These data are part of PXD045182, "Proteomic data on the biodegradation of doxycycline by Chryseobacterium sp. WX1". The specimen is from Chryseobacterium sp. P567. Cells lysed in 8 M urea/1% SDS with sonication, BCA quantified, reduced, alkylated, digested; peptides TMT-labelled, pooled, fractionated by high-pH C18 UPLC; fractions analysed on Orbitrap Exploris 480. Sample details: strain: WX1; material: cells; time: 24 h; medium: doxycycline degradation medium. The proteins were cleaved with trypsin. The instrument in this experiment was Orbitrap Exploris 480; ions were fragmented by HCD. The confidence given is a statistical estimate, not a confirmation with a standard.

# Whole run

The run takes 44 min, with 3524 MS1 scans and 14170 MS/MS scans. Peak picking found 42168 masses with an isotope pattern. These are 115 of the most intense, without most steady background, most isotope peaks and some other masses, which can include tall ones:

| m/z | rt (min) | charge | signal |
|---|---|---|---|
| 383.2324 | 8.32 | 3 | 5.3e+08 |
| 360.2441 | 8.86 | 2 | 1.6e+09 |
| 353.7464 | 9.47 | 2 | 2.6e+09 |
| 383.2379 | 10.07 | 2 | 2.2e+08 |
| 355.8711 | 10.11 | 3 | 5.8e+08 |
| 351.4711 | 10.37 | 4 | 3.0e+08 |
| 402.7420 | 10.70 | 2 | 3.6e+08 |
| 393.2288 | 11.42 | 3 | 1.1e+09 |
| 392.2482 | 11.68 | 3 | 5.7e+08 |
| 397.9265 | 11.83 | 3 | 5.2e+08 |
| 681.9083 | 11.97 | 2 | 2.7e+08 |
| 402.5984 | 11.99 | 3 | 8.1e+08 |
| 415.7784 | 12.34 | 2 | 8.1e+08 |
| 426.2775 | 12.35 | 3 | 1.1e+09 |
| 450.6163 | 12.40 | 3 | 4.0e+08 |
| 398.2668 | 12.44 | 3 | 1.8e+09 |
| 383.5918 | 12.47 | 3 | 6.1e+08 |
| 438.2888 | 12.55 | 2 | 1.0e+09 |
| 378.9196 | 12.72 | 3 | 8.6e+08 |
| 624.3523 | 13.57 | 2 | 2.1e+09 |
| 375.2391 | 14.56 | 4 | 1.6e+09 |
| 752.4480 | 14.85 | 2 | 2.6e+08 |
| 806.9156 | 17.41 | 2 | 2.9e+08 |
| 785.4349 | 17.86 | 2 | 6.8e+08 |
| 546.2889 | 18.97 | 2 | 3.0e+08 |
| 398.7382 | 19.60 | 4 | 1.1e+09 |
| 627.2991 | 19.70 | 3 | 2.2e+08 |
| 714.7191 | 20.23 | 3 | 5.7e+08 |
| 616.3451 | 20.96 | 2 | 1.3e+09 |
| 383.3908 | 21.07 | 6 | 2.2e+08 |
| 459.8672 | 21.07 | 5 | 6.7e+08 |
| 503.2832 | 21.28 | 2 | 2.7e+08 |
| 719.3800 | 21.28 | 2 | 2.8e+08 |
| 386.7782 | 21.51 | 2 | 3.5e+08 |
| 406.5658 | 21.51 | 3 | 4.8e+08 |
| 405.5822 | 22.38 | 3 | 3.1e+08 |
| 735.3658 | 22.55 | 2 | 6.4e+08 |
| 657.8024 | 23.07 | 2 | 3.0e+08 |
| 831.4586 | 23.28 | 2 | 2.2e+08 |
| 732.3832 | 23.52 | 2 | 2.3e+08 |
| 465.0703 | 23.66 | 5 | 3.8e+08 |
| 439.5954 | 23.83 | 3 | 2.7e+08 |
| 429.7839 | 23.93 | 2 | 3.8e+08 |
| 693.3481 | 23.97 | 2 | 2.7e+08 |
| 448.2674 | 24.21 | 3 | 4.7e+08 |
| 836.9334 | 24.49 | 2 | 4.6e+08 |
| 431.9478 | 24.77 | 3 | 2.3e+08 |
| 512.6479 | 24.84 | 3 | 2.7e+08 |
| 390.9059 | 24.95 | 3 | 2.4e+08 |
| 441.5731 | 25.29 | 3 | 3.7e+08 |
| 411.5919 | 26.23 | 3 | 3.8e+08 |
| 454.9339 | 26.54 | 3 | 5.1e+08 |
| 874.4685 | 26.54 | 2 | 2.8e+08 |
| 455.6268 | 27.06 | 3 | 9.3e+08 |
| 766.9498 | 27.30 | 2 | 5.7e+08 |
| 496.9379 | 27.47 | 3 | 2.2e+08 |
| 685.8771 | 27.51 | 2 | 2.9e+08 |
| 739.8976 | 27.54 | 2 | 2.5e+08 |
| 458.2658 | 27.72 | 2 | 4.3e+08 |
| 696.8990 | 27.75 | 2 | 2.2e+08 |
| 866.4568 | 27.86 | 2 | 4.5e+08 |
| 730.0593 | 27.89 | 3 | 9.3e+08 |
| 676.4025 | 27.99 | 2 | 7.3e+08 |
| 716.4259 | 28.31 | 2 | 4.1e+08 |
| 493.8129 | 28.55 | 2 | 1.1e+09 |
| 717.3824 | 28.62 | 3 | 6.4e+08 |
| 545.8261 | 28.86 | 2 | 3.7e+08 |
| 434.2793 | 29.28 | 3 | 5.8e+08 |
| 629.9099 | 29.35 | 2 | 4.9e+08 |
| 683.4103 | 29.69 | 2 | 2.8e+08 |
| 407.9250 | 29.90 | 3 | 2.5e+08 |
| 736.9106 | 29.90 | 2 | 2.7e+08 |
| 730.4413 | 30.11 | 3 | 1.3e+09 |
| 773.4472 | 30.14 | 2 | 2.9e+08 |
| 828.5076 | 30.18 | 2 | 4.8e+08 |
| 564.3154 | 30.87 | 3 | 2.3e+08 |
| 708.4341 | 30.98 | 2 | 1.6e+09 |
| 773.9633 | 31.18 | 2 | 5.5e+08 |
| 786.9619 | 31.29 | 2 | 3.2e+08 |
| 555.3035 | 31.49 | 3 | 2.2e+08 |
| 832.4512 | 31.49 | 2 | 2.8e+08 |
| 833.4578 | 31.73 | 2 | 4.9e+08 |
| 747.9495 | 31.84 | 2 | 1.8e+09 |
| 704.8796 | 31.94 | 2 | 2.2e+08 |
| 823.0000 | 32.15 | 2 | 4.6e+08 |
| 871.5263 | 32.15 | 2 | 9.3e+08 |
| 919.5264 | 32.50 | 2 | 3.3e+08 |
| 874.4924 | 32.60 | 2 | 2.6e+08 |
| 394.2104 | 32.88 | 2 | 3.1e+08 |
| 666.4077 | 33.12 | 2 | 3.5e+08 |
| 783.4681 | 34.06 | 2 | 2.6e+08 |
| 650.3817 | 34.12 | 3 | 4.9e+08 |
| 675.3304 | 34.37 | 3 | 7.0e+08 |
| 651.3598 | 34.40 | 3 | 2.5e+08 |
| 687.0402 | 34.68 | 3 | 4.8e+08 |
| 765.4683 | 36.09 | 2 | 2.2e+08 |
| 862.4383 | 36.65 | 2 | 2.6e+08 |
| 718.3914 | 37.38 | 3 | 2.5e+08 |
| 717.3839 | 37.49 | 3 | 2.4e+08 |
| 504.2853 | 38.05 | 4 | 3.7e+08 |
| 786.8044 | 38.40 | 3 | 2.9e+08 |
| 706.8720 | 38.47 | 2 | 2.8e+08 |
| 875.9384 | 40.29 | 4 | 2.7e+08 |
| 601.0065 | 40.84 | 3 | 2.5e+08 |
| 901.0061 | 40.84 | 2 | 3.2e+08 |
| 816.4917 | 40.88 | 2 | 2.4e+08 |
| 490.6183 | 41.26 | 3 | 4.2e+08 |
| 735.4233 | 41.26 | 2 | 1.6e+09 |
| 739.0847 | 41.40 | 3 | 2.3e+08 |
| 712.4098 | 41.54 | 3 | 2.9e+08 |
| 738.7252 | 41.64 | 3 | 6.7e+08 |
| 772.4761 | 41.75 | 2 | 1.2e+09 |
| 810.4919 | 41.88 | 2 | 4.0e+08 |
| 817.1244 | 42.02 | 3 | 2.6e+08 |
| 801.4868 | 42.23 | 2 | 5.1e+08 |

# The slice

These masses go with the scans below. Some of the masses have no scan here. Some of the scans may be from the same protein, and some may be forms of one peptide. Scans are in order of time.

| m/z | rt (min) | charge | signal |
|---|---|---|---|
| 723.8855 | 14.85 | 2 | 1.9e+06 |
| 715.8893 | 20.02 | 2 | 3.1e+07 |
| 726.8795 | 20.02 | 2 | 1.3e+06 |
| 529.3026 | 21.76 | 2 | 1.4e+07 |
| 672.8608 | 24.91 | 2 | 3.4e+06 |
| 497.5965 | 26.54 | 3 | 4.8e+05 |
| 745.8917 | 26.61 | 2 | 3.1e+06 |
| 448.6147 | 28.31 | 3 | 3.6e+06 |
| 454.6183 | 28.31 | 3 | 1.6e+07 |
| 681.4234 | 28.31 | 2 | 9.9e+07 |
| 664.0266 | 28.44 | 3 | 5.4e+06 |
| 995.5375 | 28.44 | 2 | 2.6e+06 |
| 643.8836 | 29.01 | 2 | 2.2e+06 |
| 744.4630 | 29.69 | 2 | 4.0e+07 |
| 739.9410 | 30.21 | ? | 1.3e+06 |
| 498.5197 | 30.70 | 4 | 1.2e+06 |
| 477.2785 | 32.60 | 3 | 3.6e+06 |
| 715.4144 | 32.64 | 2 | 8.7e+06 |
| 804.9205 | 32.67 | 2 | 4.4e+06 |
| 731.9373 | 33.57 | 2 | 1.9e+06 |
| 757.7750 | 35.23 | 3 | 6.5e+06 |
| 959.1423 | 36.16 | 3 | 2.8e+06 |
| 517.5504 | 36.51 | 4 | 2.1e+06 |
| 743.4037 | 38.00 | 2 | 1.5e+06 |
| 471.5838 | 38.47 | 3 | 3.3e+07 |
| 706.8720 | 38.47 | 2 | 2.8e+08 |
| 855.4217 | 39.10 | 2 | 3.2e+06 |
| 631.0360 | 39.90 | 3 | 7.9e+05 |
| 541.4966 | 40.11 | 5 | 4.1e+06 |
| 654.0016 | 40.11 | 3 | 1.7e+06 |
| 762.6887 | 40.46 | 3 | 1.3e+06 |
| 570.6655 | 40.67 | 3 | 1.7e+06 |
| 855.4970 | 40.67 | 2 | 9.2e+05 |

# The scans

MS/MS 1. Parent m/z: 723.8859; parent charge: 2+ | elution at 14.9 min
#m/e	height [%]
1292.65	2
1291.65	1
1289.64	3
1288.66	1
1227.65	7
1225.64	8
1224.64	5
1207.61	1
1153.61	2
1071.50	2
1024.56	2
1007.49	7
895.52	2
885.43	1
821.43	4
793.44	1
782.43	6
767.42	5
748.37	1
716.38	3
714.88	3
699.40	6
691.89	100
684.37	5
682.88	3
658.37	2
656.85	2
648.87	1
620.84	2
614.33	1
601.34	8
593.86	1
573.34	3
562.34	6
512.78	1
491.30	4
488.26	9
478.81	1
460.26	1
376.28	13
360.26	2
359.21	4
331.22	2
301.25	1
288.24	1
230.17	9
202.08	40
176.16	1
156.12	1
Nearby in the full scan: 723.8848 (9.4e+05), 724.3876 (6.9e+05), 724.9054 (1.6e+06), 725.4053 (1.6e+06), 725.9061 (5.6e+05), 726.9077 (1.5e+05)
Candidate sequences: {"[TMT6plex]-EELM[Oxidation]HADK[TMT6plex]": "99%"}
Peak identities:
  230.17 cleaved tag
  331.22 a1
  359.21 b1
  376.28 y1
  460.26 a2
  488.26 b2
  491.30 y2
  562.34 y3
  573.34 a3
  601.34 b3
  684.37 b4-64
  691.89 prec-64^2
  699.40 y4
  714.88 prec-18^2
  748.37 b4
  782.43 y5-64
  821.43 b5-64
  885.43 b5
  895.52 y6-64
  1007.49 b7-64
  1024.56 y7-64
  1071.50 b7

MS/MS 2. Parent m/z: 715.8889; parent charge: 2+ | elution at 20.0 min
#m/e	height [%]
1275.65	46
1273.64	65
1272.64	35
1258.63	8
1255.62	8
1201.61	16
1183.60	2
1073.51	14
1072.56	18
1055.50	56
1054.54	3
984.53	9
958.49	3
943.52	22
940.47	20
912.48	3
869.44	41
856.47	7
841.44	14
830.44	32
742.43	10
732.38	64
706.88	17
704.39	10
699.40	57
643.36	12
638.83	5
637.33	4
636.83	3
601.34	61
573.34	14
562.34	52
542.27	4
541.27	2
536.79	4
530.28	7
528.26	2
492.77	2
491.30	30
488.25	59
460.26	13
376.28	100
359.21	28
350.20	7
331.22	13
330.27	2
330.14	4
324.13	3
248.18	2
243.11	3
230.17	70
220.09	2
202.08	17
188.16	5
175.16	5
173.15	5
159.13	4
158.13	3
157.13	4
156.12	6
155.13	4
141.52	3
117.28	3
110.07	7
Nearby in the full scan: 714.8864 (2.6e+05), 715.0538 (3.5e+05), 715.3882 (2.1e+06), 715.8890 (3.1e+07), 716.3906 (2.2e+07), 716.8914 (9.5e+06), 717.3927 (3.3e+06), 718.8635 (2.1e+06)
Against scan 1, the neutral mass is about 15.99 Da lighter. Recurring here: that scan's b1, b2, b3, y1, y2, y3 and y4. Moved by the same mass: scan 1's b4 to 732.38, b5 to 869.44, b7 to 1055.50.
Candidate sequences: {"[TMT6plex]-EELMHADK[TMT6plex]": "99%"}
Peak identities:
  110.07 H immonium
  230.17 cleaved tag
  324.13 HAD internal
  331.22 a1
  350.20 y4^2
  359.21 b1
  376.28 y1
  460.26 a2
  488.25 b2
  491.30 y2
  528.26 b7^2
  536.79 y7^2
  562.34 y3
  573.34 a3
  601.34 b3
  699.40 y4
  704.39 a4
  706.88 prec-18^2
  732.38 b4
  830.44 y5
  841.44 a5
  869.44 b5
  912.48 a6
  940.47 b6
  943.52 y6
  1055.50 b7
  1072.56 y7

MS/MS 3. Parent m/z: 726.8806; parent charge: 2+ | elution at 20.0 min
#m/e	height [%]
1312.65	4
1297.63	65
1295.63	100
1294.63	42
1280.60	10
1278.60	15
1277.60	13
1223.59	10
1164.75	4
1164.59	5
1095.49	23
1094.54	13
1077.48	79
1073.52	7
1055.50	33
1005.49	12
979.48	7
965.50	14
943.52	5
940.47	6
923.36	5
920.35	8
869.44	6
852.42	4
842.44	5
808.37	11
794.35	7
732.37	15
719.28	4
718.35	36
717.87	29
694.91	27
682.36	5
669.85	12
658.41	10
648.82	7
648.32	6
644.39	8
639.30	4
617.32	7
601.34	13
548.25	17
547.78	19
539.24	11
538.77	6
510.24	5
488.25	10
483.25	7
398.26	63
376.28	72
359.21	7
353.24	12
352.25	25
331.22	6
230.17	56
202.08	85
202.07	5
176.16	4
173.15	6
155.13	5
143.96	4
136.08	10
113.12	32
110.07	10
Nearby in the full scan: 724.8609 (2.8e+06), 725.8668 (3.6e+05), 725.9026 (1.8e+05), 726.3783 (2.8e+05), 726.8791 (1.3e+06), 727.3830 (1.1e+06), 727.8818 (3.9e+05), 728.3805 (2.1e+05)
Compared with scan 2, this peptide measures about 21.98 Da heavier. Recurring here: scan 2's b1, b2, b3, b4, b5, b6 and y1. Moved by the same mass, divided by the ion's charge: that scan's b7 to 1077.48, b7^2 to 539.24, y5 to 852.42, y6 to 965.50, y7 to 1094.54.
Candidate sequences: {"[TMT6plex]-EELMHADK[TMT6plex], carrying a sodium ion in place of a proton (+21.982 Da) at an undetermined site": "90%"}
Peak identities:
  110.07 H immonium
  230.17 cleaved tag
  331.22 a1
  359.21 b1
  376.28 y1
  483.25 y6^2
  488.25 b2
  538.77 y7-18^2
  539.24 b7^2
  547.78 y7^2
  601.34 b3
  717.87 prec-18^2
  732.37 b4
  852.42 y5
  869.44 b5
  940.47 b6
  965.50 y6
  1077.48 b7
  1094.54 y7

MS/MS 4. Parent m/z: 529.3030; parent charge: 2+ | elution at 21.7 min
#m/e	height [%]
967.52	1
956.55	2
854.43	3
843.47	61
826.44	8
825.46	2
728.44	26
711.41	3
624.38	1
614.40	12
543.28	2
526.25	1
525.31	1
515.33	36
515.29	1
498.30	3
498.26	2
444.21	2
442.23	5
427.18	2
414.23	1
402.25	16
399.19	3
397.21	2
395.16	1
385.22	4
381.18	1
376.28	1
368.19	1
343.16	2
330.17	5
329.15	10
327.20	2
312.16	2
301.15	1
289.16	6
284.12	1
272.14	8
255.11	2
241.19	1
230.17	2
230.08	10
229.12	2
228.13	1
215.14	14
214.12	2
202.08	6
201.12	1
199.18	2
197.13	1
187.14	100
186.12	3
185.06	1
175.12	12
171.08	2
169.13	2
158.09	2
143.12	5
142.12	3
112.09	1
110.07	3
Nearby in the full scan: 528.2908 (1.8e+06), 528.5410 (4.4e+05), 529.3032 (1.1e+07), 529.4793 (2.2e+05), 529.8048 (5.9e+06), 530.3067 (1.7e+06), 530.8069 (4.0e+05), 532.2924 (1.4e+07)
Candidate sequences: {"TLDNVLINR": "99%"}
Peak identities:
  112.09 R-17 immonium
  158.09 y1-17
  175.12 y1
  186.12 NV-28 internal
  187.14 a2
  197.13 b2-18
  201.12 LD-28 internal
  214.12 NV internal
  215.14 b2
  228.13 IN internal
  229.12 LD internal
  230.08 DN internal
  272.14 y2-17
  289.16 y2
  312.16 b3-18
  327.20 NVL internal
  329.15 DNV internal
  330.17 b3
  343.16 LDN internal
  385.22 y3-17
  402.25 y3
  427.18 b4-17
  442.23 LDNV internal
  444.21 b4
  498.30 y4-17
  515.33 y4
  526.25 b5-17
  543.28 b5
  614.40 y5
  711.41 y6-17
  728.44 y6
  825.46 y7-18
  826.44 y7-17
  843.47 y7
  956.55 y8

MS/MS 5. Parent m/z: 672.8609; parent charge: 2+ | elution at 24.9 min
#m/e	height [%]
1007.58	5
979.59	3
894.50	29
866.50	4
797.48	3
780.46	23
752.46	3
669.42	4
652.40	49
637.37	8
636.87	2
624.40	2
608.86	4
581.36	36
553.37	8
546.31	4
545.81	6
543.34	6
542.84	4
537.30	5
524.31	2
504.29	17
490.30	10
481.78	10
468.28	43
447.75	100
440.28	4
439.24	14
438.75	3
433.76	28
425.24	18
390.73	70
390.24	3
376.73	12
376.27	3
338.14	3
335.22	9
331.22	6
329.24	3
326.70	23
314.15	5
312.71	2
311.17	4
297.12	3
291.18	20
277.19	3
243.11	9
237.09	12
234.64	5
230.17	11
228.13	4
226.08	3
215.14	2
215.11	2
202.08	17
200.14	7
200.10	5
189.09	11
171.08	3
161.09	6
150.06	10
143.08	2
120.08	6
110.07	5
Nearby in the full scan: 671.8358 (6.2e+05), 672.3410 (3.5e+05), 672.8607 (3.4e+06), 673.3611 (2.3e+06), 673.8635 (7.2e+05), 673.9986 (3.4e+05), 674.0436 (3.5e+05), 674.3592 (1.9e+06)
Candidate sequences: {"[TMT6plex]-THLAQNITSM": "99%"}
Peak identities:
  110.07 H immonium
  150.06 y1
  161.09 TS-28 internal
  171.08 TS-18 internal
  189.09 TS internal
  200.10 AQ internal
  200.14 NI-28 internal
  215.11 QN-28 internal
  215.14 IT internal
  228.13 NI internal
  230.17 cleaved tag
  237.09 y2
  243.11 QN internal
  314.15 AQN internal
  331.22 b1
  338.14 y3
  390.73 b5^2
  438.75 b6-18^2
  439.24 b6-17^2
  440.28 a2
  447.75 b6^2
  468.28 b2
  504.29 b7^2
  545.81 b8-18^2
  546.31 b8-17^2
  553.37 a3
  581.36 b3
  624.40 a4
  652.40 b4
  752.46 a5
  780.46 b5
  866.50 a6
  894.50 b6
  979.59 a7
  1007.58 b7

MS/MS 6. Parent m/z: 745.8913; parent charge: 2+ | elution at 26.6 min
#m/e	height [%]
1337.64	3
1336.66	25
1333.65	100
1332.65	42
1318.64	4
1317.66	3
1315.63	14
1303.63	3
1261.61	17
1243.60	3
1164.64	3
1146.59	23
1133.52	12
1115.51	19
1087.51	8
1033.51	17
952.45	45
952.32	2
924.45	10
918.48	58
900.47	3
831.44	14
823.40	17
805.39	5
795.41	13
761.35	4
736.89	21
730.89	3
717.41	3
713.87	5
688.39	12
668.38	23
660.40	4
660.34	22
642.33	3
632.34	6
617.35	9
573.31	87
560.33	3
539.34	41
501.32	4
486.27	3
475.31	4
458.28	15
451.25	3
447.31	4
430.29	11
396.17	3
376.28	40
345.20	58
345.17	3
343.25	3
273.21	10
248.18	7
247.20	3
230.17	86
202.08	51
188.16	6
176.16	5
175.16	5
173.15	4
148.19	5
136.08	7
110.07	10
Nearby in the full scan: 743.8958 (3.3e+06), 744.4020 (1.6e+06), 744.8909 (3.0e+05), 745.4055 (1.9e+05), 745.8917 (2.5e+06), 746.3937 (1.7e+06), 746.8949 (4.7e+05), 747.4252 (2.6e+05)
Candidate sequences: {"[TMT6plex]-DLN[Deamidated]SYEYK[TMT6plex]": "99%"}
Peak identities:
  136.08 Y immonium
  230.17 cleaved tag
  345.20 b1
  376.28 y1
  430.29 a2
  458.28 b2
  539.34 y2
  573.31 b3
  632.34 a4
  642.33 b4-18
  660.34 b4
  668.38 y3
  736.89 prec-18^2
  795.41 a5
  805.39 b5-18
  823.40 b5
  831.44 y4
  900.47 y5-18
  918.48 y5
  924.45 a6
  952.45 b6
  1033.51 y6
  1087.51 a7
  1115.51 b7
  1146.59 y7

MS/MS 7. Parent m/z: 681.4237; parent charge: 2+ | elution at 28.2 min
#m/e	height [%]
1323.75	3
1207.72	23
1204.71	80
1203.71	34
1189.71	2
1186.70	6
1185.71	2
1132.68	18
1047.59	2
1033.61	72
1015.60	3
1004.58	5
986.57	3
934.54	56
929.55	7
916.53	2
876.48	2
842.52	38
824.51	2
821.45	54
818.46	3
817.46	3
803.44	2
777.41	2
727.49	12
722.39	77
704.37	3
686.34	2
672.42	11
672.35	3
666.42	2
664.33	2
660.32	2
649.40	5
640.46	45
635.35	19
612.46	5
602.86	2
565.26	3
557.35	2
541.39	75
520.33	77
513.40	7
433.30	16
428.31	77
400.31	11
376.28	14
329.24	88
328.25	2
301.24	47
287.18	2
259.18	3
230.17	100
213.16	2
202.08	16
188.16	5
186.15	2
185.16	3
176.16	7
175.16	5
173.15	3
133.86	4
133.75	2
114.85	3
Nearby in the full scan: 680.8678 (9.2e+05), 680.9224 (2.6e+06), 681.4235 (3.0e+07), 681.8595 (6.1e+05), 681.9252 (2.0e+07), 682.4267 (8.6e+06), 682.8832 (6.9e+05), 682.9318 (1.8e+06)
Candidate sequences: {"[TMT6plex]-VVLVSDSGK[TMT6plex]": "99%"}
Peak identities:
  185.16 VL-28 internal
  213.16 VL internal
  230.17 cleaved tag
  301.24 a1
  329.24 b1
  376.28 y1
  400.31 a2
  428.31 b2
  433.30 y2
  513.40 a3
  520.33 y3
  541.39 b3
  612.46 a4
  635.35 y4
  640.46 b4
  672.42 prec-18^2
  704.37 y5-18
  722.39 y5
  727.49 b5
  803.44 y6-18
  821.45 y6
  824.51 b6-18
  842.52 b6
  916.53 y7-18
  929.55 b7
  934.54 y7
  986.57 b8
  1015.60 y8-18
  1033.61 y8

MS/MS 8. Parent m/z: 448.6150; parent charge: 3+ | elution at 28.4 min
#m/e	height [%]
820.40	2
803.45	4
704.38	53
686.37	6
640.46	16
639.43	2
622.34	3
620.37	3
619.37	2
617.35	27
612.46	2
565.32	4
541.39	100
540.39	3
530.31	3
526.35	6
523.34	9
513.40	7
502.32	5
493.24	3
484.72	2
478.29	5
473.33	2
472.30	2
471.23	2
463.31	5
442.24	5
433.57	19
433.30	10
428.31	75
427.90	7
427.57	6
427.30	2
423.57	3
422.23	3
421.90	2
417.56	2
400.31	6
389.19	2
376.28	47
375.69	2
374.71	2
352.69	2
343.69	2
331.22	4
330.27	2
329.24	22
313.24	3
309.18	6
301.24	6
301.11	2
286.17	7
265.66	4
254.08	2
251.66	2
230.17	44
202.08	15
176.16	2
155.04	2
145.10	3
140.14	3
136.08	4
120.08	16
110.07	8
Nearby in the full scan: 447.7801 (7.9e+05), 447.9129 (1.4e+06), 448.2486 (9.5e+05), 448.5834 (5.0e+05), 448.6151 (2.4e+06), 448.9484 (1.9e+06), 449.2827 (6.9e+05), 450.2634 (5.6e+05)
Against scan 7, the neutral mass is about 18.01 Da lighter. The peaks in common include that scan's b1, b2, b3, b4, y1 and y2. Moved by the same mass: that scan's y3 to 502.32, y4 to 617.35, y5 to 704.38, y6 to 803.45.
Candidate sequences: {"[TMT6plex]-VVLVSDS[Dehydrated]GK[TMT6plex]": "85%"}
Peak identities:
  230.17 cleaved tag
  251.66 y3^2
  301.24 a1
  309.18 y4^2
  329.24 b1
  343.69 y5-18^2
  352.69 y5^2
  376.28 y1
  400.31 a2
  428.31 b2
  433.30 y2
  502.32 y3
  513.40 a3
  541.39 b3
  612.46 a4
  617.35 y4
  640.46 b4
  686.37 y5-18
  704.38 y5
  803.45 y6

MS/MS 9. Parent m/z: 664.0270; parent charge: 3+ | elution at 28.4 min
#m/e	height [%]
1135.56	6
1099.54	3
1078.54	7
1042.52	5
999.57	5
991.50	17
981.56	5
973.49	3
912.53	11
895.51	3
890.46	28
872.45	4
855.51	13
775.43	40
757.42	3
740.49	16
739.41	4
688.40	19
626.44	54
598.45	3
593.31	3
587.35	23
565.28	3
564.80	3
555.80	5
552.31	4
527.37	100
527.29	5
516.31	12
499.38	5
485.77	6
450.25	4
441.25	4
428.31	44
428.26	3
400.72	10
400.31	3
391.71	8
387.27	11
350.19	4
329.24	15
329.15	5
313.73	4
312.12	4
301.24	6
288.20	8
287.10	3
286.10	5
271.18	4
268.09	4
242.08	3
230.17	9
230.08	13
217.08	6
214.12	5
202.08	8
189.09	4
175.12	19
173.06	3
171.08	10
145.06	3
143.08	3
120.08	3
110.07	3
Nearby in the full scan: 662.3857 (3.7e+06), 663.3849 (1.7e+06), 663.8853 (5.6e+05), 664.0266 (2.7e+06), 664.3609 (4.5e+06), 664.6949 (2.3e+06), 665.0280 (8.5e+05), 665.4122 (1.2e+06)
Candidate sequences: {"[TMT6plex]-VVVVNDGSTDGTSEIIR": "99%"}
Peak identities:
  145.06 GS internal
  171.08 ST-18 internal
  173.06 DG internal
  175.12 y1
  189.09 ST internal
  214.12 VN internal
  217.08 TD internal
  230.08 ND internal
  230.17 cleaved tag
  271.18 y2-17
  287.10 NDG internal
  288.20 y2
  301.24 a1
  329.15 VND internal
  329.24 b1
  400.31 a2
  428.31 b2
  499.38 a3
  527.37 b3
  598.45 a4
  626.44 b4
  740.49 b5
  757.42 y7-18
  775.43 y7
  855.51 b6
  872.45 y8-18
  890.46 y8
  895.51 b7-17
  912.53 b7
  973.49 y9-18
  981.56 b8-18
  991.50 y9
  999.57 b8
  1078.54 y10
  1135.56 y11

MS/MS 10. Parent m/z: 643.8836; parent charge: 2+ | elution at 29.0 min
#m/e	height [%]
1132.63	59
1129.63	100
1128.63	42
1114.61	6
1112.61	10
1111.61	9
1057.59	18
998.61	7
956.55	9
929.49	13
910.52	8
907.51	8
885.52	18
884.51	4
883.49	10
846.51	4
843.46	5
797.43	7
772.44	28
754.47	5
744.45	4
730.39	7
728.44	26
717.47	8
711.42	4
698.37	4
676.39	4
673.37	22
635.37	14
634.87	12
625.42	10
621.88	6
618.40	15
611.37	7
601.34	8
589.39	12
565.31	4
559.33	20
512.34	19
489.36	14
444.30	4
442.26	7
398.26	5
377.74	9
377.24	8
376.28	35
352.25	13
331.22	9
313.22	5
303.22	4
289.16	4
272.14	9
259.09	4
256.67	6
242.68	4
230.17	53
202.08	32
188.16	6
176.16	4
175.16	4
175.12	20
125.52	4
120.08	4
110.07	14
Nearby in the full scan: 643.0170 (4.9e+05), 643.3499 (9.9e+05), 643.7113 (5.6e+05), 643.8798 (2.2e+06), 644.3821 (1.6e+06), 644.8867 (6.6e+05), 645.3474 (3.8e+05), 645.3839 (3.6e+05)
Against scan 4, this peptide measures about 229.16 Da heavier. Shared peaks include that scan's y1, y2, y6, y7 and y8. Shifted by that mass: that scan's b2 to 444.30, b3 to 559.33, b4 to 673.37, b5 to 772.44.
Candidate sequences: {"[TMT6plex]-TLDNVLINR": "99%"}
Peak identities:
  175.12 y1
  230.17 cleaved tag
  272.14 y2-17
  289.16 y2
  303.22 a1
  331.22 b1
  444.30 b2
  559.33 b3
  634.87 prec-18^2
  635.37 prec-17^2
  673.37 b4
  711.42 y6-17
  728.44 y6
  744.45 a5
  772.44 b5
  843.46 y7
  885.52 b6
  956.55 y8
  998.61 b7

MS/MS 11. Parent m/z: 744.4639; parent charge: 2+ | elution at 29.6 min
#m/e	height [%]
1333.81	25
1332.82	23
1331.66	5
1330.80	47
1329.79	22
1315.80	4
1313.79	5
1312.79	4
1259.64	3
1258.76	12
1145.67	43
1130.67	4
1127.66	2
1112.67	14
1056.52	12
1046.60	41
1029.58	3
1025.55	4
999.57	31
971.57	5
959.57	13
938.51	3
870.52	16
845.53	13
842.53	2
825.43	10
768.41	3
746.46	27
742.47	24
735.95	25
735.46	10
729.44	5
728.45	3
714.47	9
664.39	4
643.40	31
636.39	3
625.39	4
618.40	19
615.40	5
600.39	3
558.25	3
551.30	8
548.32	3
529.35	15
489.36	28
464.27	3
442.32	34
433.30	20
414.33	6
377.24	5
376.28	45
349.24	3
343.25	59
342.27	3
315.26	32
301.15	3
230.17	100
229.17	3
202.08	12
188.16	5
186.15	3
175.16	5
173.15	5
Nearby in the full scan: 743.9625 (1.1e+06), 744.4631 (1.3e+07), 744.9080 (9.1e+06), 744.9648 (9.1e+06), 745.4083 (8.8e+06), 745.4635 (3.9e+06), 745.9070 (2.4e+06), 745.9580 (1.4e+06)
Candidate sequences: {"[TMT6plex]-IVSNVQEIK[TMT6plex]": "99%"}
Peak identities:
  230.17 cleaved tag
  301.15 VSN internal
  315.26 a1
  343.25 b1
  376.28 y1
  414.33 a2
  442.32 b2
  489.36 y2
  529.35 b3
  600.39 y3-18
  615.40 a4
  618.40 y3
  625.39 b4-18
  643.40 b4
  714.47 a5
  728.45 y4-18
  729.44 y4-17
  735.46 prec-18^2
  735.95 prec-17^2
  742.47 b5
  746.46 y4
  842.53 a6
  845.53 y5
  870.52 b6
  959.57 y6
  971.57 a7
  999.57 b7
  1029.58 y7-17
  1046.60 y7
  1127.66 y8-18
  1145.67 y8

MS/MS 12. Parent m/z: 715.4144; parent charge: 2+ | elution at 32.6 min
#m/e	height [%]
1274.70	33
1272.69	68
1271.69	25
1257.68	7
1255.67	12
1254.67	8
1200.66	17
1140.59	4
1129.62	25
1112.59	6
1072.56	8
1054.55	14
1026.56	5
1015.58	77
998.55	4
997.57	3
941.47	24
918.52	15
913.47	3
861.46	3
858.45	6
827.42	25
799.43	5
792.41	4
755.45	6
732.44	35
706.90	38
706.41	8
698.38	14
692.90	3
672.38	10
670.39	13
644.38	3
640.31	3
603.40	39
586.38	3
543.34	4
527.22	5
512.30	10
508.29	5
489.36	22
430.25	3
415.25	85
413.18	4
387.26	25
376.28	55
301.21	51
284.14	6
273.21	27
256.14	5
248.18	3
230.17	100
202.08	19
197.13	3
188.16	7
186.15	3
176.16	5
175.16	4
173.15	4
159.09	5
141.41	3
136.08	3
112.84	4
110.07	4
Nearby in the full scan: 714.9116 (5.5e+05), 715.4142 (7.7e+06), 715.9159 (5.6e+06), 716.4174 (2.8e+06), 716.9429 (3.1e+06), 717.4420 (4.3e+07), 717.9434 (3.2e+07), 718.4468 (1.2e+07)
Candidate sequences: {"[TMT6plex]-ANPWENLK[TMT6plex]": "99%"}
Peak identities:
  159.09 W immonium
  230.17 cleaved tag
  256.14 PW-28 internal
  273.21 a1
  284.14 PW internal
  301.21 b1
  376.28 y1
  387.26 a2
  413.18 PWE internal
  415.25 b2
  489.36 y2
  508.29 y6^2
  512.30 b3
  527.22 NPWE internal
  586.38 y3-17
  603.40 y3
  640.31 PWENL internal
  670.39 a4
  698.38 b4
  706.41 prec-18^2
  706.90 prec-17^2
  732.44 y4
  799.43 a5
  827.42 b5
  913.47 a6
  918.52 y5
  941.47 b6
  997.57 y6-18
  998.55 y6-17
  1015.58 y6
  1026.56 a7
  1054.55 b7
  1112.59 y7-17
  1129.62 y7

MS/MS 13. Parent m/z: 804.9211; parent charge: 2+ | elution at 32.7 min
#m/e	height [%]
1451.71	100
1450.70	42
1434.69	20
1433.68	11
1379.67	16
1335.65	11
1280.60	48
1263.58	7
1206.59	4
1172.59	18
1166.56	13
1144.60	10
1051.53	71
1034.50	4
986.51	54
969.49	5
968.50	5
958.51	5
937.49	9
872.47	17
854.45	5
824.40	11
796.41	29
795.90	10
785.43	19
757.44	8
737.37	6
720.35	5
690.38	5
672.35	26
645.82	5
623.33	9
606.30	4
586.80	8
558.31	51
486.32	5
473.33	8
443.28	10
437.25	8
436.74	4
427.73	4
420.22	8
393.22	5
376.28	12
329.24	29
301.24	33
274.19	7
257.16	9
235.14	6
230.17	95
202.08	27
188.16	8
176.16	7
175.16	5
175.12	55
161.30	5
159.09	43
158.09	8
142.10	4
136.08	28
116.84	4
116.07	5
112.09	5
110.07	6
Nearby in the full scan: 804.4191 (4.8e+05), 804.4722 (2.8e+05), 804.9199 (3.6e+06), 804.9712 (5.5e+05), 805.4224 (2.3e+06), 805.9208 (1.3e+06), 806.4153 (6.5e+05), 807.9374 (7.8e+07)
Candidate sequences: {"[TMT6plex]-VNDNLSNWYVR": "99%"}
Peak identities:
  112.09 R-17 immonium
  136.08 Y immonium
  158.09 y1-17
  159.09 W immonium
  175.12 y1
  230.17 cleaved tag
  257.16 y2-17
  274.19 y2
  301.24 a1
  329.24 b1
  420.22 y3-17
  437.25 y3
  443.28 b2
  558.31 b3
  606.30 y4-17
  623.33 y4
  672.35 b4
  720.35 y5-17
  737.37 y5
  757.44 a5
  785.43 b5
  796.41 prec-17^2
  824.40 y6
  854.45 b6-18
  872.47 b6
  937.49 y7
  958.51 a7
  968.50 b7-18
  969.49 b7-17
  986.51 b7
  1034.50 y8-17
  1051.53 y8
  1144.60 a8
  1166.56 y9
  1172.59 b8
  1263.58 y10-17
  1280.60 y10
  1335.65 b9

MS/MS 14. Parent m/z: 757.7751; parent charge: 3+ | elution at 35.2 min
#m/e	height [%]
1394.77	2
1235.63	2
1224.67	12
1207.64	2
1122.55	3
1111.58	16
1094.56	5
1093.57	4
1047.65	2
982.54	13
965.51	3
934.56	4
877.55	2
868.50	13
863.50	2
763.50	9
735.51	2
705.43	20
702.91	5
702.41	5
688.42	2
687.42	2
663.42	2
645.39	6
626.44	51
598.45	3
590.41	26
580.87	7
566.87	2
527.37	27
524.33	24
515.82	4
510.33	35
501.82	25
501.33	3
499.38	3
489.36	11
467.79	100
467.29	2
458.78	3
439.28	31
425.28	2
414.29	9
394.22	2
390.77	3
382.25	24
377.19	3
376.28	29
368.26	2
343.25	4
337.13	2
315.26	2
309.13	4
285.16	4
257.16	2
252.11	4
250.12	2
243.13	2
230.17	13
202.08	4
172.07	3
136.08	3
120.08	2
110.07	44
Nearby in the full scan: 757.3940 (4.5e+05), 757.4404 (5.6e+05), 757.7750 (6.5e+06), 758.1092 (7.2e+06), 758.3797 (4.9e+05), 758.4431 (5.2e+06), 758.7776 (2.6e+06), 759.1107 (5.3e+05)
Candidate sequences: {"[TMT6plex]-IAIVHNGIIENYDTIK[TMT6plex]": "65%", "[TMT6plex]-IALVHNGIIENYDTIK[TMT6plex]": "35%"}
Peak identities (first sequence):
  110.07 H immonium
  136.08 Y immonium
  172.07 NG internal
  230.17 cleaved tag
  243.13 IE internal
  252.11 HN internal
  285.16 NGI internal
  309.13 HNG internal
  315.26 a1
  343.25 b1
  376.28 y1
  382.25 b5^2
  414.29 b2
  439.28 b6^2
  458.78 b7-18^2
  467.79 b7^2
  489.36 y2
  499.38 a3
  515.82 b8-17^2
  524.33 b8^2
  527.37 b3
  580.87 b9^2
  590.41 y3
  598.45 a4
  626.44 b4
  645.39 b10^2
  687.42 y4-18
  702.41 b11^2
  702.91 b11^2+i
  705.43 y4
  735.51 a5
  763.50 b5
  868.50 y5
  877.55 b6
  934.56 b7
  965.51 y6-17
  982.54 y6
  1047.65 b8
  1093.57 y7-18
  1094.56 y7-17
  1111.58 y7
  1207.64 y8-17
  1224.67 y8
  1394.77 y10

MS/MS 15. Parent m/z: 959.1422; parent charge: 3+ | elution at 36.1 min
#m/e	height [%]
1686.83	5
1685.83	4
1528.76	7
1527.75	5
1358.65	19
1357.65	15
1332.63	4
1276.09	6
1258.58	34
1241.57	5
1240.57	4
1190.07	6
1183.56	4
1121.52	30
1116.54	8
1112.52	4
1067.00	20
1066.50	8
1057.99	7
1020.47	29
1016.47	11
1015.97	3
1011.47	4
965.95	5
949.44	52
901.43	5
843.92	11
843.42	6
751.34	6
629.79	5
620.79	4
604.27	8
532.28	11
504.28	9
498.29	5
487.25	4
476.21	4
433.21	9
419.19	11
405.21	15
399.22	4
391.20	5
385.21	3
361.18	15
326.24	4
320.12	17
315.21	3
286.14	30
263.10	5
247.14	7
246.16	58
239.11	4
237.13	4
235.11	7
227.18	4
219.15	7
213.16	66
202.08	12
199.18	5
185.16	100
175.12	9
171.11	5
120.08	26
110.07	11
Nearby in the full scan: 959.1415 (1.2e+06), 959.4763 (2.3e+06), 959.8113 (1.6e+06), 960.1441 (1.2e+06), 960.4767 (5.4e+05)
Candidate sequences: {"VILGDFVTTEDGTGIVHTAPTFGADDAR": "99%"}
Peak identities:
  110.07 H immonium
  120.08 F immonium
  171.11 LG internal
  175.12 y1
  185.16 a2
  199.18 IL-28 internal
  213.16 b2
  219.15 FV-28 internal
  227.18 IL internal
  235.11 DF-28 internal
  237.13 VH internal
  239.11 HT internal
  246.16 y2
  247.14 FV internal
  263.10 DF internal
  286.14 LGD internal
  320.12 GDF internal
  326.24 b3
  361.18 y3
  399.22 ILGD internal
  419.19 GDFV internal
  433.21 LGDF internal
  476.21 y4
  498.29 b5
  604.27 y6
  620.79 y12-18^2
  629.79 y12^2
  751.34 y7
  843.42 y17^2
  843.92 y17^2+i
  949.44 y9
  1015.97 y20^2
  1020.47 y10
  1057.99 y21-17^2
  1066.50 y21^2
  1067.00 y21^2+i
  1121.52 y11
  1240.57 y12-18
  1241.57 y12-18+i
  1258.58 y12
  1357.65 y13
  1358.65 y13+i
  1527.75 y15
  1528.76 y15+i
  1685.83 y17
  1686.83 y17+i

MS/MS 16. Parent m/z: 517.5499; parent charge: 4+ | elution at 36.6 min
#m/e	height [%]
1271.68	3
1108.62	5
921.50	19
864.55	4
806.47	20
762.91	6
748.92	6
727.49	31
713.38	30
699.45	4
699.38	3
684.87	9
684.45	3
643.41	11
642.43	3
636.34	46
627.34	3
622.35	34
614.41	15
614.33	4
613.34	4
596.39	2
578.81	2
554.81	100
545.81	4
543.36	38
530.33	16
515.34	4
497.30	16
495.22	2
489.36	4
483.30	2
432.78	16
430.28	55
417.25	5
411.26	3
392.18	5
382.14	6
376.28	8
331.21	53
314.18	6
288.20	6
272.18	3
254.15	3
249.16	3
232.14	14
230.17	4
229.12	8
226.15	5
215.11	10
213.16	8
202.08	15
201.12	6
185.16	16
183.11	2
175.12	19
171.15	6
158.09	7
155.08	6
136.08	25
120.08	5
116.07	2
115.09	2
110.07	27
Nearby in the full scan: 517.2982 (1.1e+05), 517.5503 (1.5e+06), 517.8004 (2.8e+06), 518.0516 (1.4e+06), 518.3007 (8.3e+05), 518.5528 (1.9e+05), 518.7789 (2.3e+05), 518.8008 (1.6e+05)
Candidate sequences: {"[TMT6plex]-AITVLHEDYPGVLVVGR": "99%"}
Peak identities:
  110.07 H immonium
  136.08 Y immonium
  155.08 PG internal
  158.09 y1-17
  175.12 y1
  183.11 TV-18 internal
  185.16 VL-28 internal
  201.12 TV internal
  213.16 VL internal
  215.11 y2-17
  230.17 cleaved tag
  232.14 y2
  254.15 PGV internal
  272.18 y5^2
  314.18 y3-17
  331.21 y3
  382.14 HED internal
  430.28 y4
  432.78 b6^2
  495.22 LHED internal
  497.30 b7^2
  515.34 b3
  543.36 y5
  545.81 b8-18^2
  554.81 b8^2
  596.39 b4-18
  614.41 b4
  627.34 b9-18^2
  636.34 b9^2
  642.43 y6
  684.87 b10^2
  699.45 y7
  713.38 b11^2
  727.49 b5
  762.91 b12^2
  864.55 b6
  1108.62 b8
  1271.68 b9

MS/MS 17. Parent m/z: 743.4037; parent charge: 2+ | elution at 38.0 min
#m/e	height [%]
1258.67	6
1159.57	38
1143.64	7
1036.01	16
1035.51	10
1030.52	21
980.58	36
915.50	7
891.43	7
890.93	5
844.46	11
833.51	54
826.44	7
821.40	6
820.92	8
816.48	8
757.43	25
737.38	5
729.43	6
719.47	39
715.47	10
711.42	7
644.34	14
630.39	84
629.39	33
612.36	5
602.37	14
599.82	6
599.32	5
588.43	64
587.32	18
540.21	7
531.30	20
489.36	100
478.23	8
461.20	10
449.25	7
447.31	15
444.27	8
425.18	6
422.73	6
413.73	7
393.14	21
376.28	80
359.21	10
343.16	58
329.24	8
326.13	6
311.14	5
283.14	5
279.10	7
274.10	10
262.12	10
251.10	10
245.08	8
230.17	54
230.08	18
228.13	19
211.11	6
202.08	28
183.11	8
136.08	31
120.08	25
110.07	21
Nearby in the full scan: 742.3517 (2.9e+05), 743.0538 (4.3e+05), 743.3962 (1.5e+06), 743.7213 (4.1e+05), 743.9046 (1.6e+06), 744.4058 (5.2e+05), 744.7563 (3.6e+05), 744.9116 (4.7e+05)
Candidate sequences: {"INDYFNMVLK[TMT6plex]": "99%"}
Peak identities:
  120.08 F immonium
  136.08 Y immonium
  211.11 b2-17
  228.13 b2
  230.08 ND internal
  230.17 cleaved tag
  251.10 DY-28 internal
  262.12 FN internal
  279.10 DY internal
  283.14 YF-28 internal
  311.14 YF internal
  326.13 b3-17
  343.16 b3
  376.28 y1
  393.14 NDY internal
  425.18 YFN internal
  489.36 y2
  540.21 NDYF internal
  588.43 y3
  719.47 y4
  816.48 y5-17
  833.51 y5
  980.58 y6
  1143.64 y7
  1258.67 y8

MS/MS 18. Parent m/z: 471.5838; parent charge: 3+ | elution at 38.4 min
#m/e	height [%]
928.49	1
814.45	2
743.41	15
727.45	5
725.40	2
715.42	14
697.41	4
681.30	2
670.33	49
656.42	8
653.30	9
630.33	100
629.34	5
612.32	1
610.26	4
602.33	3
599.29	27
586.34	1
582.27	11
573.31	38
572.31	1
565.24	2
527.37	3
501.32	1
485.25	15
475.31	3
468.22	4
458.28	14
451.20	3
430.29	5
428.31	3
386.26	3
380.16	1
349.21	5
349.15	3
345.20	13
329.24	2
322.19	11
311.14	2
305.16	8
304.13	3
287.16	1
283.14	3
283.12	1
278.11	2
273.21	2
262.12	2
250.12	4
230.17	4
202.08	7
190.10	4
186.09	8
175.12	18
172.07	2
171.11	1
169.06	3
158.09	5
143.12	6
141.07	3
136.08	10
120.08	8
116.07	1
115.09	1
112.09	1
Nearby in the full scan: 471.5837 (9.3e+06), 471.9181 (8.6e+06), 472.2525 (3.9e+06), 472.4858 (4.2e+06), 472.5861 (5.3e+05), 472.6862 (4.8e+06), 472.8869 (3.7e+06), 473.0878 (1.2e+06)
Candidate sequences: {"[TMT6plex]-DLDGIANYFR": "99%"}
Peak identities:
  112.09 R-17 immonium
  120.08 F immonium
  136.08 Y immonium
  143.12 GI-28 internal
  158.09 y1-17
  171.11 GI internal
  175.12 y1
  186.09 AN internal
  230.17 cleaved tag
  250.12 NY-28 internal
  278.11 NY internal
  283.14 YF-28 internal
  305.16 y2-17
  311.14 YF internal
  322.19 y2
  345.20 b1
  349.15 ANY internal
  430.29 a2
  458.28 b2
  468.22 y3-17
  485.25 y3
  573.31 b3
  582.27 y4-17
  599.29 y4
  602.33 a4
  612.32 b4-18
  630.33 b4
  653.30 y5-17
  670.33 y5
  715.42 a5
  725.40 b5-18
  743.41 b5
  814.45 b6
  928.49 b7

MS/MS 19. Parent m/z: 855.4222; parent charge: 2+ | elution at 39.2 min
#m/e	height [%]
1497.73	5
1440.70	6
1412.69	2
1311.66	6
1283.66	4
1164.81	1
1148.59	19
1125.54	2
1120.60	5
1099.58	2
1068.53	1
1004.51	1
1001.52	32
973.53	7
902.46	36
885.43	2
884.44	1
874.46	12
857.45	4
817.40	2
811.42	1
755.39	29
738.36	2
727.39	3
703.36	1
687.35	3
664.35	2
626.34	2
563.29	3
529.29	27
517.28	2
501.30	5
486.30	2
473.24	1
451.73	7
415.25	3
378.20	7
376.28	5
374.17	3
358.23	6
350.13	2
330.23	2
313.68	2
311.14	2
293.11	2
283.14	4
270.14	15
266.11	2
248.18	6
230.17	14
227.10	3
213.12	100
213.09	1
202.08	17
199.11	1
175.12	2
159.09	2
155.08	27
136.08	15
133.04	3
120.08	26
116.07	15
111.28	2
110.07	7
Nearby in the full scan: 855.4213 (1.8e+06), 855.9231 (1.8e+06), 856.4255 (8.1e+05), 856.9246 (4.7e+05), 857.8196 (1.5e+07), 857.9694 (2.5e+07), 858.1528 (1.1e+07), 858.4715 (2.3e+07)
Candidate sequences: {"[TMT6plex]-QGNPEFVFYEGPP": "99%"}
Peak identities:
  116.07 y1
  120.08 F immonium
  136.08 Y immonium
  155.08 GP internal
  199.11 PE-28 internal
  213.12 y2
  227.10 PE internal
  230.17 cleaved tag
  270.14 y3
  283.14 FY-28 internal
  293.11 YE internal
  311.14 FY internal
  330.23 a1
  350.13 YEG internal
  358.23 b1
  374.17 PEF internal
  415.25 b2
  473.24 PEFV internal
  501.30 a3
  529.29 b3
  626.34 b4
  727.39 a5
  738.36 b5-17
  755.39 b5
  874.46 a6
  884.44 b6-18
  885.43 b6-17
  902.46 b6
  973.53 a7
  1001.52 b7
  1120.60 a8
  1148.59 b8
  1283.66 a9
  1311.66 b9
  1412.69 a10
  1440.70 b10
  1497.73 b11

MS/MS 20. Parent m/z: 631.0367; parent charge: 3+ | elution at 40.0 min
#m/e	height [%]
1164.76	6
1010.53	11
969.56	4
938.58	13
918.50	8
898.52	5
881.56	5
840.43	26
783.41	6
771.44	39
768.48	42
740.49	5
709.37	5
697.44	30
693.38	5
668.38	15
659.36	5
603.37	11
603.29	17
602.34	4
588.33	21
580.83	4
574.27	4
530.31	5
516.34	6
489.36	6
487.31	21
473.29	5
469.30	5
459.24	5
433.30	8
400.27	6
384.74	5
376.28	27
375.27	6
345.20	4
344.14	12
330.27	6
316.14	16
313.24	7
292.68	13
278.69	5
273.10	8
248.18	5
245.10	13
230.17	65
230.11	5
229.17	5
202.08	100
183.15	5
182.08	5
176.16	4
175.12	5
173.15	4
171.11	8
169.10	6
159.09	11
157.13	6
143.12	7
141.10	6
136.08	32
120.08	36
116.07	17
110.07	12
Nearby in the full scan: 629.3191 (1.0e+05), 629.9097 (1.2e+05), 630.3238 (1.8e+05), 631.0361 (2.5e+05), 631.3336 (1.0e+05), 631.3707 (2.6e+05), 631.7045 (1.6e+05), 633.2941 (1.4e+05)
Candidate sequences: {"[TMT6plex]-LGSPLAIGIGDK[TMT6plex]EY": "99%"}
Peak identities:
  136.08 Y immonium
  182.08 y1
  230.17 cleaved tag
  400.27 b2
  469.30 b3-18
  487.31 b3
  530.31 GDK[TMT6plex] internal
  659.36 GDK[TMT6plex]E internal
  668.38 y3
  697.44 b5
  740.49 a6
  768.48 b6
  783.41 y4
  840.43 y5
  881.56 b7
  938.58 b8
  1010.53 y7

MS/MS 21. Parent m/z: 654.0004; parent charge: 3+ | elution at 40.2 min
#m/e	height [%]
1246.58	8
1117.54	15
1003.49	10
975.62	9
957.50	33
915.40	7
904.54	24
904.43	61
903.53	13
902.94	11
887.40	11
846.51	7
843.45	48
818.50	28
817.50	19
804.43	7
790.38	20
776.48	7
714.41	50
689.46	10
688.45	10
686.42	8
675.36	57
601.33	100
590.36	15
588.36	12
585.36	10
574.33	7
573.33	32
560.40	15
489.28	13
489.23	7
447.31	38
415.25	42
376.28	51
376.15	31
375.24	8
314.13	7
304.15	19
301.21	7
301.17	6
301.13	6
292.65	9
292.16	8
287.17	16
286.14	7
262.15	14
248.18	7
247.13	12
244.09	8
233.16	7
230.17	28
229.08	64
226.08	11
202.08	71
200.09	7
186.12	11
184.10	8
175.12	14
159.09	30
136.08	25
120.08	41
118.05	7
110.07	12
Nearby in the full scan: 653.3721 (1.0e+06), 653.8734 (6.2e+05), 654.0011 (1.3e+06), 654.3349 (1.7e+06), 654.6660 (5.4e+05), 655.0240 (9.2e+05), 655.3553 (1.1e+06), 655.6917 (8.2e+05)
Candidate sequences: {"[TMT6plex]-ANWLENVNDWNLSR": "70%", "[TMT6plex]-ANWIENVNDWNLSR": "30%"}
Peak identities (first sequence):
  159.09 W immonium
  175.12 y1
  226.08 EN-18 internal
  230.17 cleaved tag
  244.09 EN internal
  262.15 y2
  301.13 NW internal
  301.21 b1
  375.24 y3
  415.25 b2
  489.28 y4
  573.33 a3
  601.33 b3
  675.36 y5
  686.42 a4
  714.41 b4
  790.38 y6
  843.45 b5
  887.40 y7-17
  904.43 y7
  957.50 b6
  1003.49 y8
  1117.54 y9
  1246.58 y10

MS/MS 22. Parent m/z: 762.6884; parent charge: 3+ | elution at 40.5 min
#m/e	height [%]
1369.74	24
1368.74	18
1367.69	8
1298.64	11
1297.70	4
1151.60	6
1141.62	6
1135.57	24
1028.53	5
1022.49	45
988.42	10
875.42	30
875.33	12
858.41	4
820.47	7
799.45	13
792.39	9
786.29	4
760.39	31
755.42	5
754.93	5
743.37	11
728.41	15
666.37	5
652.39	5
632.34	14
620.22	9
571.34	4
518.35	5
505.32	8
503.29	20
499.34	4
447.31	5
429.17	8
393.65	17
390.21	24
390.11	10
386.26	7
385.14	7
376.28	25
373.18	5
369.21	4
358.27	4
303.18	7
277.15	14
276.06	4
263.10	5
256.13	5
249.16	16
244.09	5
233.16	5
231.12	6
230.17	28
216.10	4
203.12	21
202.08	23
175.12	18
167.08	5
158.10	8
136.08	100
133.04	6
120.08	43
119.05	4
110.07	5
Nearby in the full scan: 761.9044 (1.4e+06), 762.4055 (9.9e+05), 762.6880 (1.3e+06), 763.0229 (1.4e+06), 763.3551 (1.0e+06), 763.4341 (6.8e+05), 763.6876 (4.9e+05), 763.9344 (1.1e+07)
Candidate sequences: {"MVC[Carbamidomethyl]DNPSALYLFDQELSQR": "99%"}
Peak identities:
  120.08 F immonium
  133.04 C(cam) immonium
  136.08 Y immonium
  175.12 y1
  203.12 a2
  216.10 SQ internal
  231.12 b2
  244.09 DQ internal
  249.16 LY-28 internal
  256.13 PSA internal
  263.10 FD internal
  276.06 C[Carbamidomethyl]D internal
  277.15 LY internal
  303.18 y2
  369.21 PSAL internal
  373.18 y3-17
  390.11 C[Carbamidomethyl]DN internal
  390.21 y3
  503.29 y4
  620.22 b5
  632.34 y5
  743.37 y6-17
  760.39 y6
  786.29 b7-18
  875.33 b8
  875.42 y7
  988.42 b9
  1022.49 y8
  1135.57 y9
  1298.64 y10

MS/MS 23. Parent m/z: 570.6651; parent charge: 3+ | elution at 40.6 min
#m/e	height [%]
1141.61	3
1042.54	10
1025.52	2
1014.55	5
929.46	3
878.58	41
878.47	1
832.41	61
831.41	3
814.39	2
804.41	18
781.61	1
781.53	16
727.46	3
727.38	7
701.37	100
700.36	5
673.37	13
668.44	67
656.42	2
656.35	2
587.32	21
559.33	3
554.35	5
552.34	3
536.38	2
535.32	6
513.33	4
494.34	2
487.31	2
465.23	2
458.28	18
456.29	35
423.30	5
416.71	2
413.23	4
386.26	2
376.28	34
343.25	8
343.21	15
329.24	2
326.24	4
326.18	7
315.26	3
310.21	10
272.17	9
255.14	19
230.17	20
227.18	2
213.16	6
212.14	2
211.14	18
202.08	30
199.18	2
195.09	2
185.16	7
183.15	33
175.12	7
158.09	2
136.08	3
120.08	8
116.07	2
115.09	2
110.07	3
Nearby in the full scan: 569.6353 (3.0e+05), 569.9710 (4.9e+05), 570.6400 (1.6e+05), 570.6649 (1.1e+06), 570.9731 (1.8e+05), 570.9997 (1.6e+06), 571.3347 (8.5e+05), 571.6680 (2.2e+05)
Candidate sequences: {"[TMT6plex]-IDENMPIVIIAPR": "99%"}
Peak identities:
  158.09 y1-17
  175.12 y1
  183.15 PI-28 internal
  185.16 IV-28 internal
  199.18 II-28 internal
  211.14 PI internal
  213.16 IV internal
  227.18 II internal
  230.17 cleaved tag
  255.14 y2-17
  272.17 y2
  310.21 PIV internal
  315.26 a1
  326.18 y3-17
  326.24 IVI internal
  343.21 y3
  343.25 b1
  423.30 PIVI internal
  456.29 y4
  458.28 b2
  536.38 PIVII internal
  552.34 y5-17
  559.33 a3
  587.32 b3
  668.44 y6
  673.37 a4
  701.37 b4
  781.53 y7
  804.41 a5
  814.39 b5-18
  832.41 b5
  878.58 y8
  929.46 b6
  1014.55 a7
  1025.52 b7-17
  1042.54 b7
  1141.61 b8

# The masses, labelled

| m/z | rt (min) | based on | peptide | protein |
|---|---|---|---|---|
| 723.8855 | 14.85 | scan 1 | [TMT6plex]-EELM[Oxidation]HADK[TMT6plex] | Ferritin (A0AAD1DX14) |
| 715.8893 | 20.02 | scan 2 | [TMT6plex]-EELMHADK[TMT6plex] | Ferritin (A0AAD1DX14) |
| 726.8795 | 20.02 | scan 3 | [TMT6plex]-EELMHADK[TMT6plex] with a sodium ion in place of a proton (+21.982 Da) (unlocalised) | Ferritin (A0AAD1DX14) |
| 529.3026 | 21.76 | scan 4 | TLDNVLINR | Prevent-host-death protein (A0A411DHI6) |
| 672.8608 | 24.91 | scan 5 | [TMT6plex]-THLAQNITSM | ileS |
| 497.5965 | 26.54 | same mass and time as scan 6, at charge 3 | [TMT6plex]-DLN[Deamidated]SYEYK[TMT6plex] | Prevent-host-death protein (A0A411DHI6) |
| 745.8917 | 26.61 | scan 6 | [TMT6plex]-DLN[Deamidated]SYEYK[TMT6plex] | Prevent-host-death protein (A0A411DHI6) |
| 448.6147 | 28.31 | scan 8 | [TMT6plex]-VVLVSDS[Dehydrated]GK[TMT6plex] | ileS |
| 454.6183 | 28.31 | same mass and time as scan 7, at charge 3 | [TMT6plex]-VVLVSDSGK[TMT6plex] | ileS |
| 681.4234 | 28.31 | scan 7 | [TMT6plex]-VVLVSDSGK[TMT6plex] | ileS |
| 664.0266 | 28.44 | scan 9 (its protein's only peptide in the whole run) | [TMT6plex]-VVVVNDGSTDGTSEIIR | Glycosyltransferase (A0ABM8KBD0) (rests on one peptide) |
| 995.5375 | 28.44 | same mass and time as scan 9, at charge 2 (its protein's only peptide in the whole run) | [TMT6plex]-VVVVNDGSTDGTSEIIR | Glycosyltransferase (A0ABM8KBD0) (rests on one peptide) |
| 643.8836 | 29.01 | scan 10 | [TMT6plex]-TLDNVLINR | Prevent-host-death protein (A0A411DHI6) |
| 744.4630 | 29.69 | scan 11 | [TMT6plex]-IVSNVQEIK[TMT6plex] | glmS |
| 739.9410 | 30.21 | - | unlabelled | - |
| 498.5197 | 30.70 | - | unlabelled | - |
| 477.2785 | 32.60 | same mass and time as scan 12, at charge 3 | [TMT6plex]-ANPWENLK[TMT6plex] | ileS |
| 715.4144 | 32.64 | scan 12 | [TMT6plex]-ANPWENLK[TMT6plex] | ileS |
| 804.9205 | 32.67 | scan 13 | [TMT6plex]-VNDNLSNWYVR | ileS |
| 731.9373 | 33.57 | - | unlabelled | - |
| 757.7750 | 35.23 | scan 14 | [TMT6plex]-IAIVHNGIIENYDTIK[TMT6plex] (I or L uncertain) | glmS |
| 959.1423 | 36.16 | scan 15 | VILGDFVTTEDGTGIVHTAPTFGADDAR | ileS |
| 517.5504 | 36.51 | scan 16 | [TMT6plex]-AITVLHEDYPGVLVVGR | glmS |
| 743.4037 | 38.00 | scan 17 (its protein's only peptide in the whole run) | INDYFNMVLK[TMT6plex] | kup (rests on one peptide) |
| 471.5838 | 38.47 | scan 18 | [TMT6plex]-DLDGIANYFR | Ferritin (A0AAD1DX14) |
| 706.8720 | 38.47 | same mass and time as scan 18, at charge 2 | [TMT6plex]-DLDGIANYFR | Ferritin (A0AAD1DX14) |
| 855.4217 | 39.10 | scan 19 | [TMT6plex]-QGNPEFVFYEGPP | ileS |
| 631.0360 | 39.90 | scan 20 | [TMT6plex]-LGSPLAIGIGDK[TMT6plex]EY | glmS |
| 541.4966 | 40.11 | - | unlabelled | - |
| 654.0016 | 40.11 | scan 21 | [TMT6plex]-ANWLENVNDWNLSR (I or L uncertain) | ileS |
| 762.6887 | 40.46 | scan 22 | MVC[Carbamidomethyl]DNPSALYLFDQELSQR | Ferritin (A0AAD1DX14) |
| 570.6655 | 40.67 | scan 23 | [TMT6plex]-IDENMPIVIIAPR | glmS |
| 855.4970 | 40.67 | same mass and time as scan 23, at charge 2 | [TMT6plex]-IDENMPIVIIAPR | glmS |

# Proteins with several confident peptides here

- Scans 1, 2, 3, 18 and 22: 3 peptides of Ferritin (EG352_17660, A0AAD1DX14, Chryseobacterium indologenes). These scans cover residues 35-44, 49-56 and 143-161 of its 169 residues.
- Scans 4, 6 and 10: 2 peptides of Prevent-host-death protein (EU348_00995, A0A411DHI6, Chryseobacterium indologenes). These scans cover residues 53-61 and 84-91 of its 119 residues.
- Scans 5, 7, 8, 12, 13, 15, 19 and 21: 7 peptides of Isoleucine--tRNA ligase (ileS, A0A411DNW4, Chryseobacterium indologenes). These scans cover residues 37-49, 342-369, 503-516, 588-596, 714-721, 802-812 and 893-902 of its 1131 residues.
- Scans 11, 14, 16, 20 and 23: 5 peptides of Glutamine--fructose-6-phosphate aminotransferase [isomerizing] (glmS, A0A411DPV4, Chryseobacterium indologenes). These scans cover residues 96-111, 162-192, 519-531 and 538-546 of its 617 residues.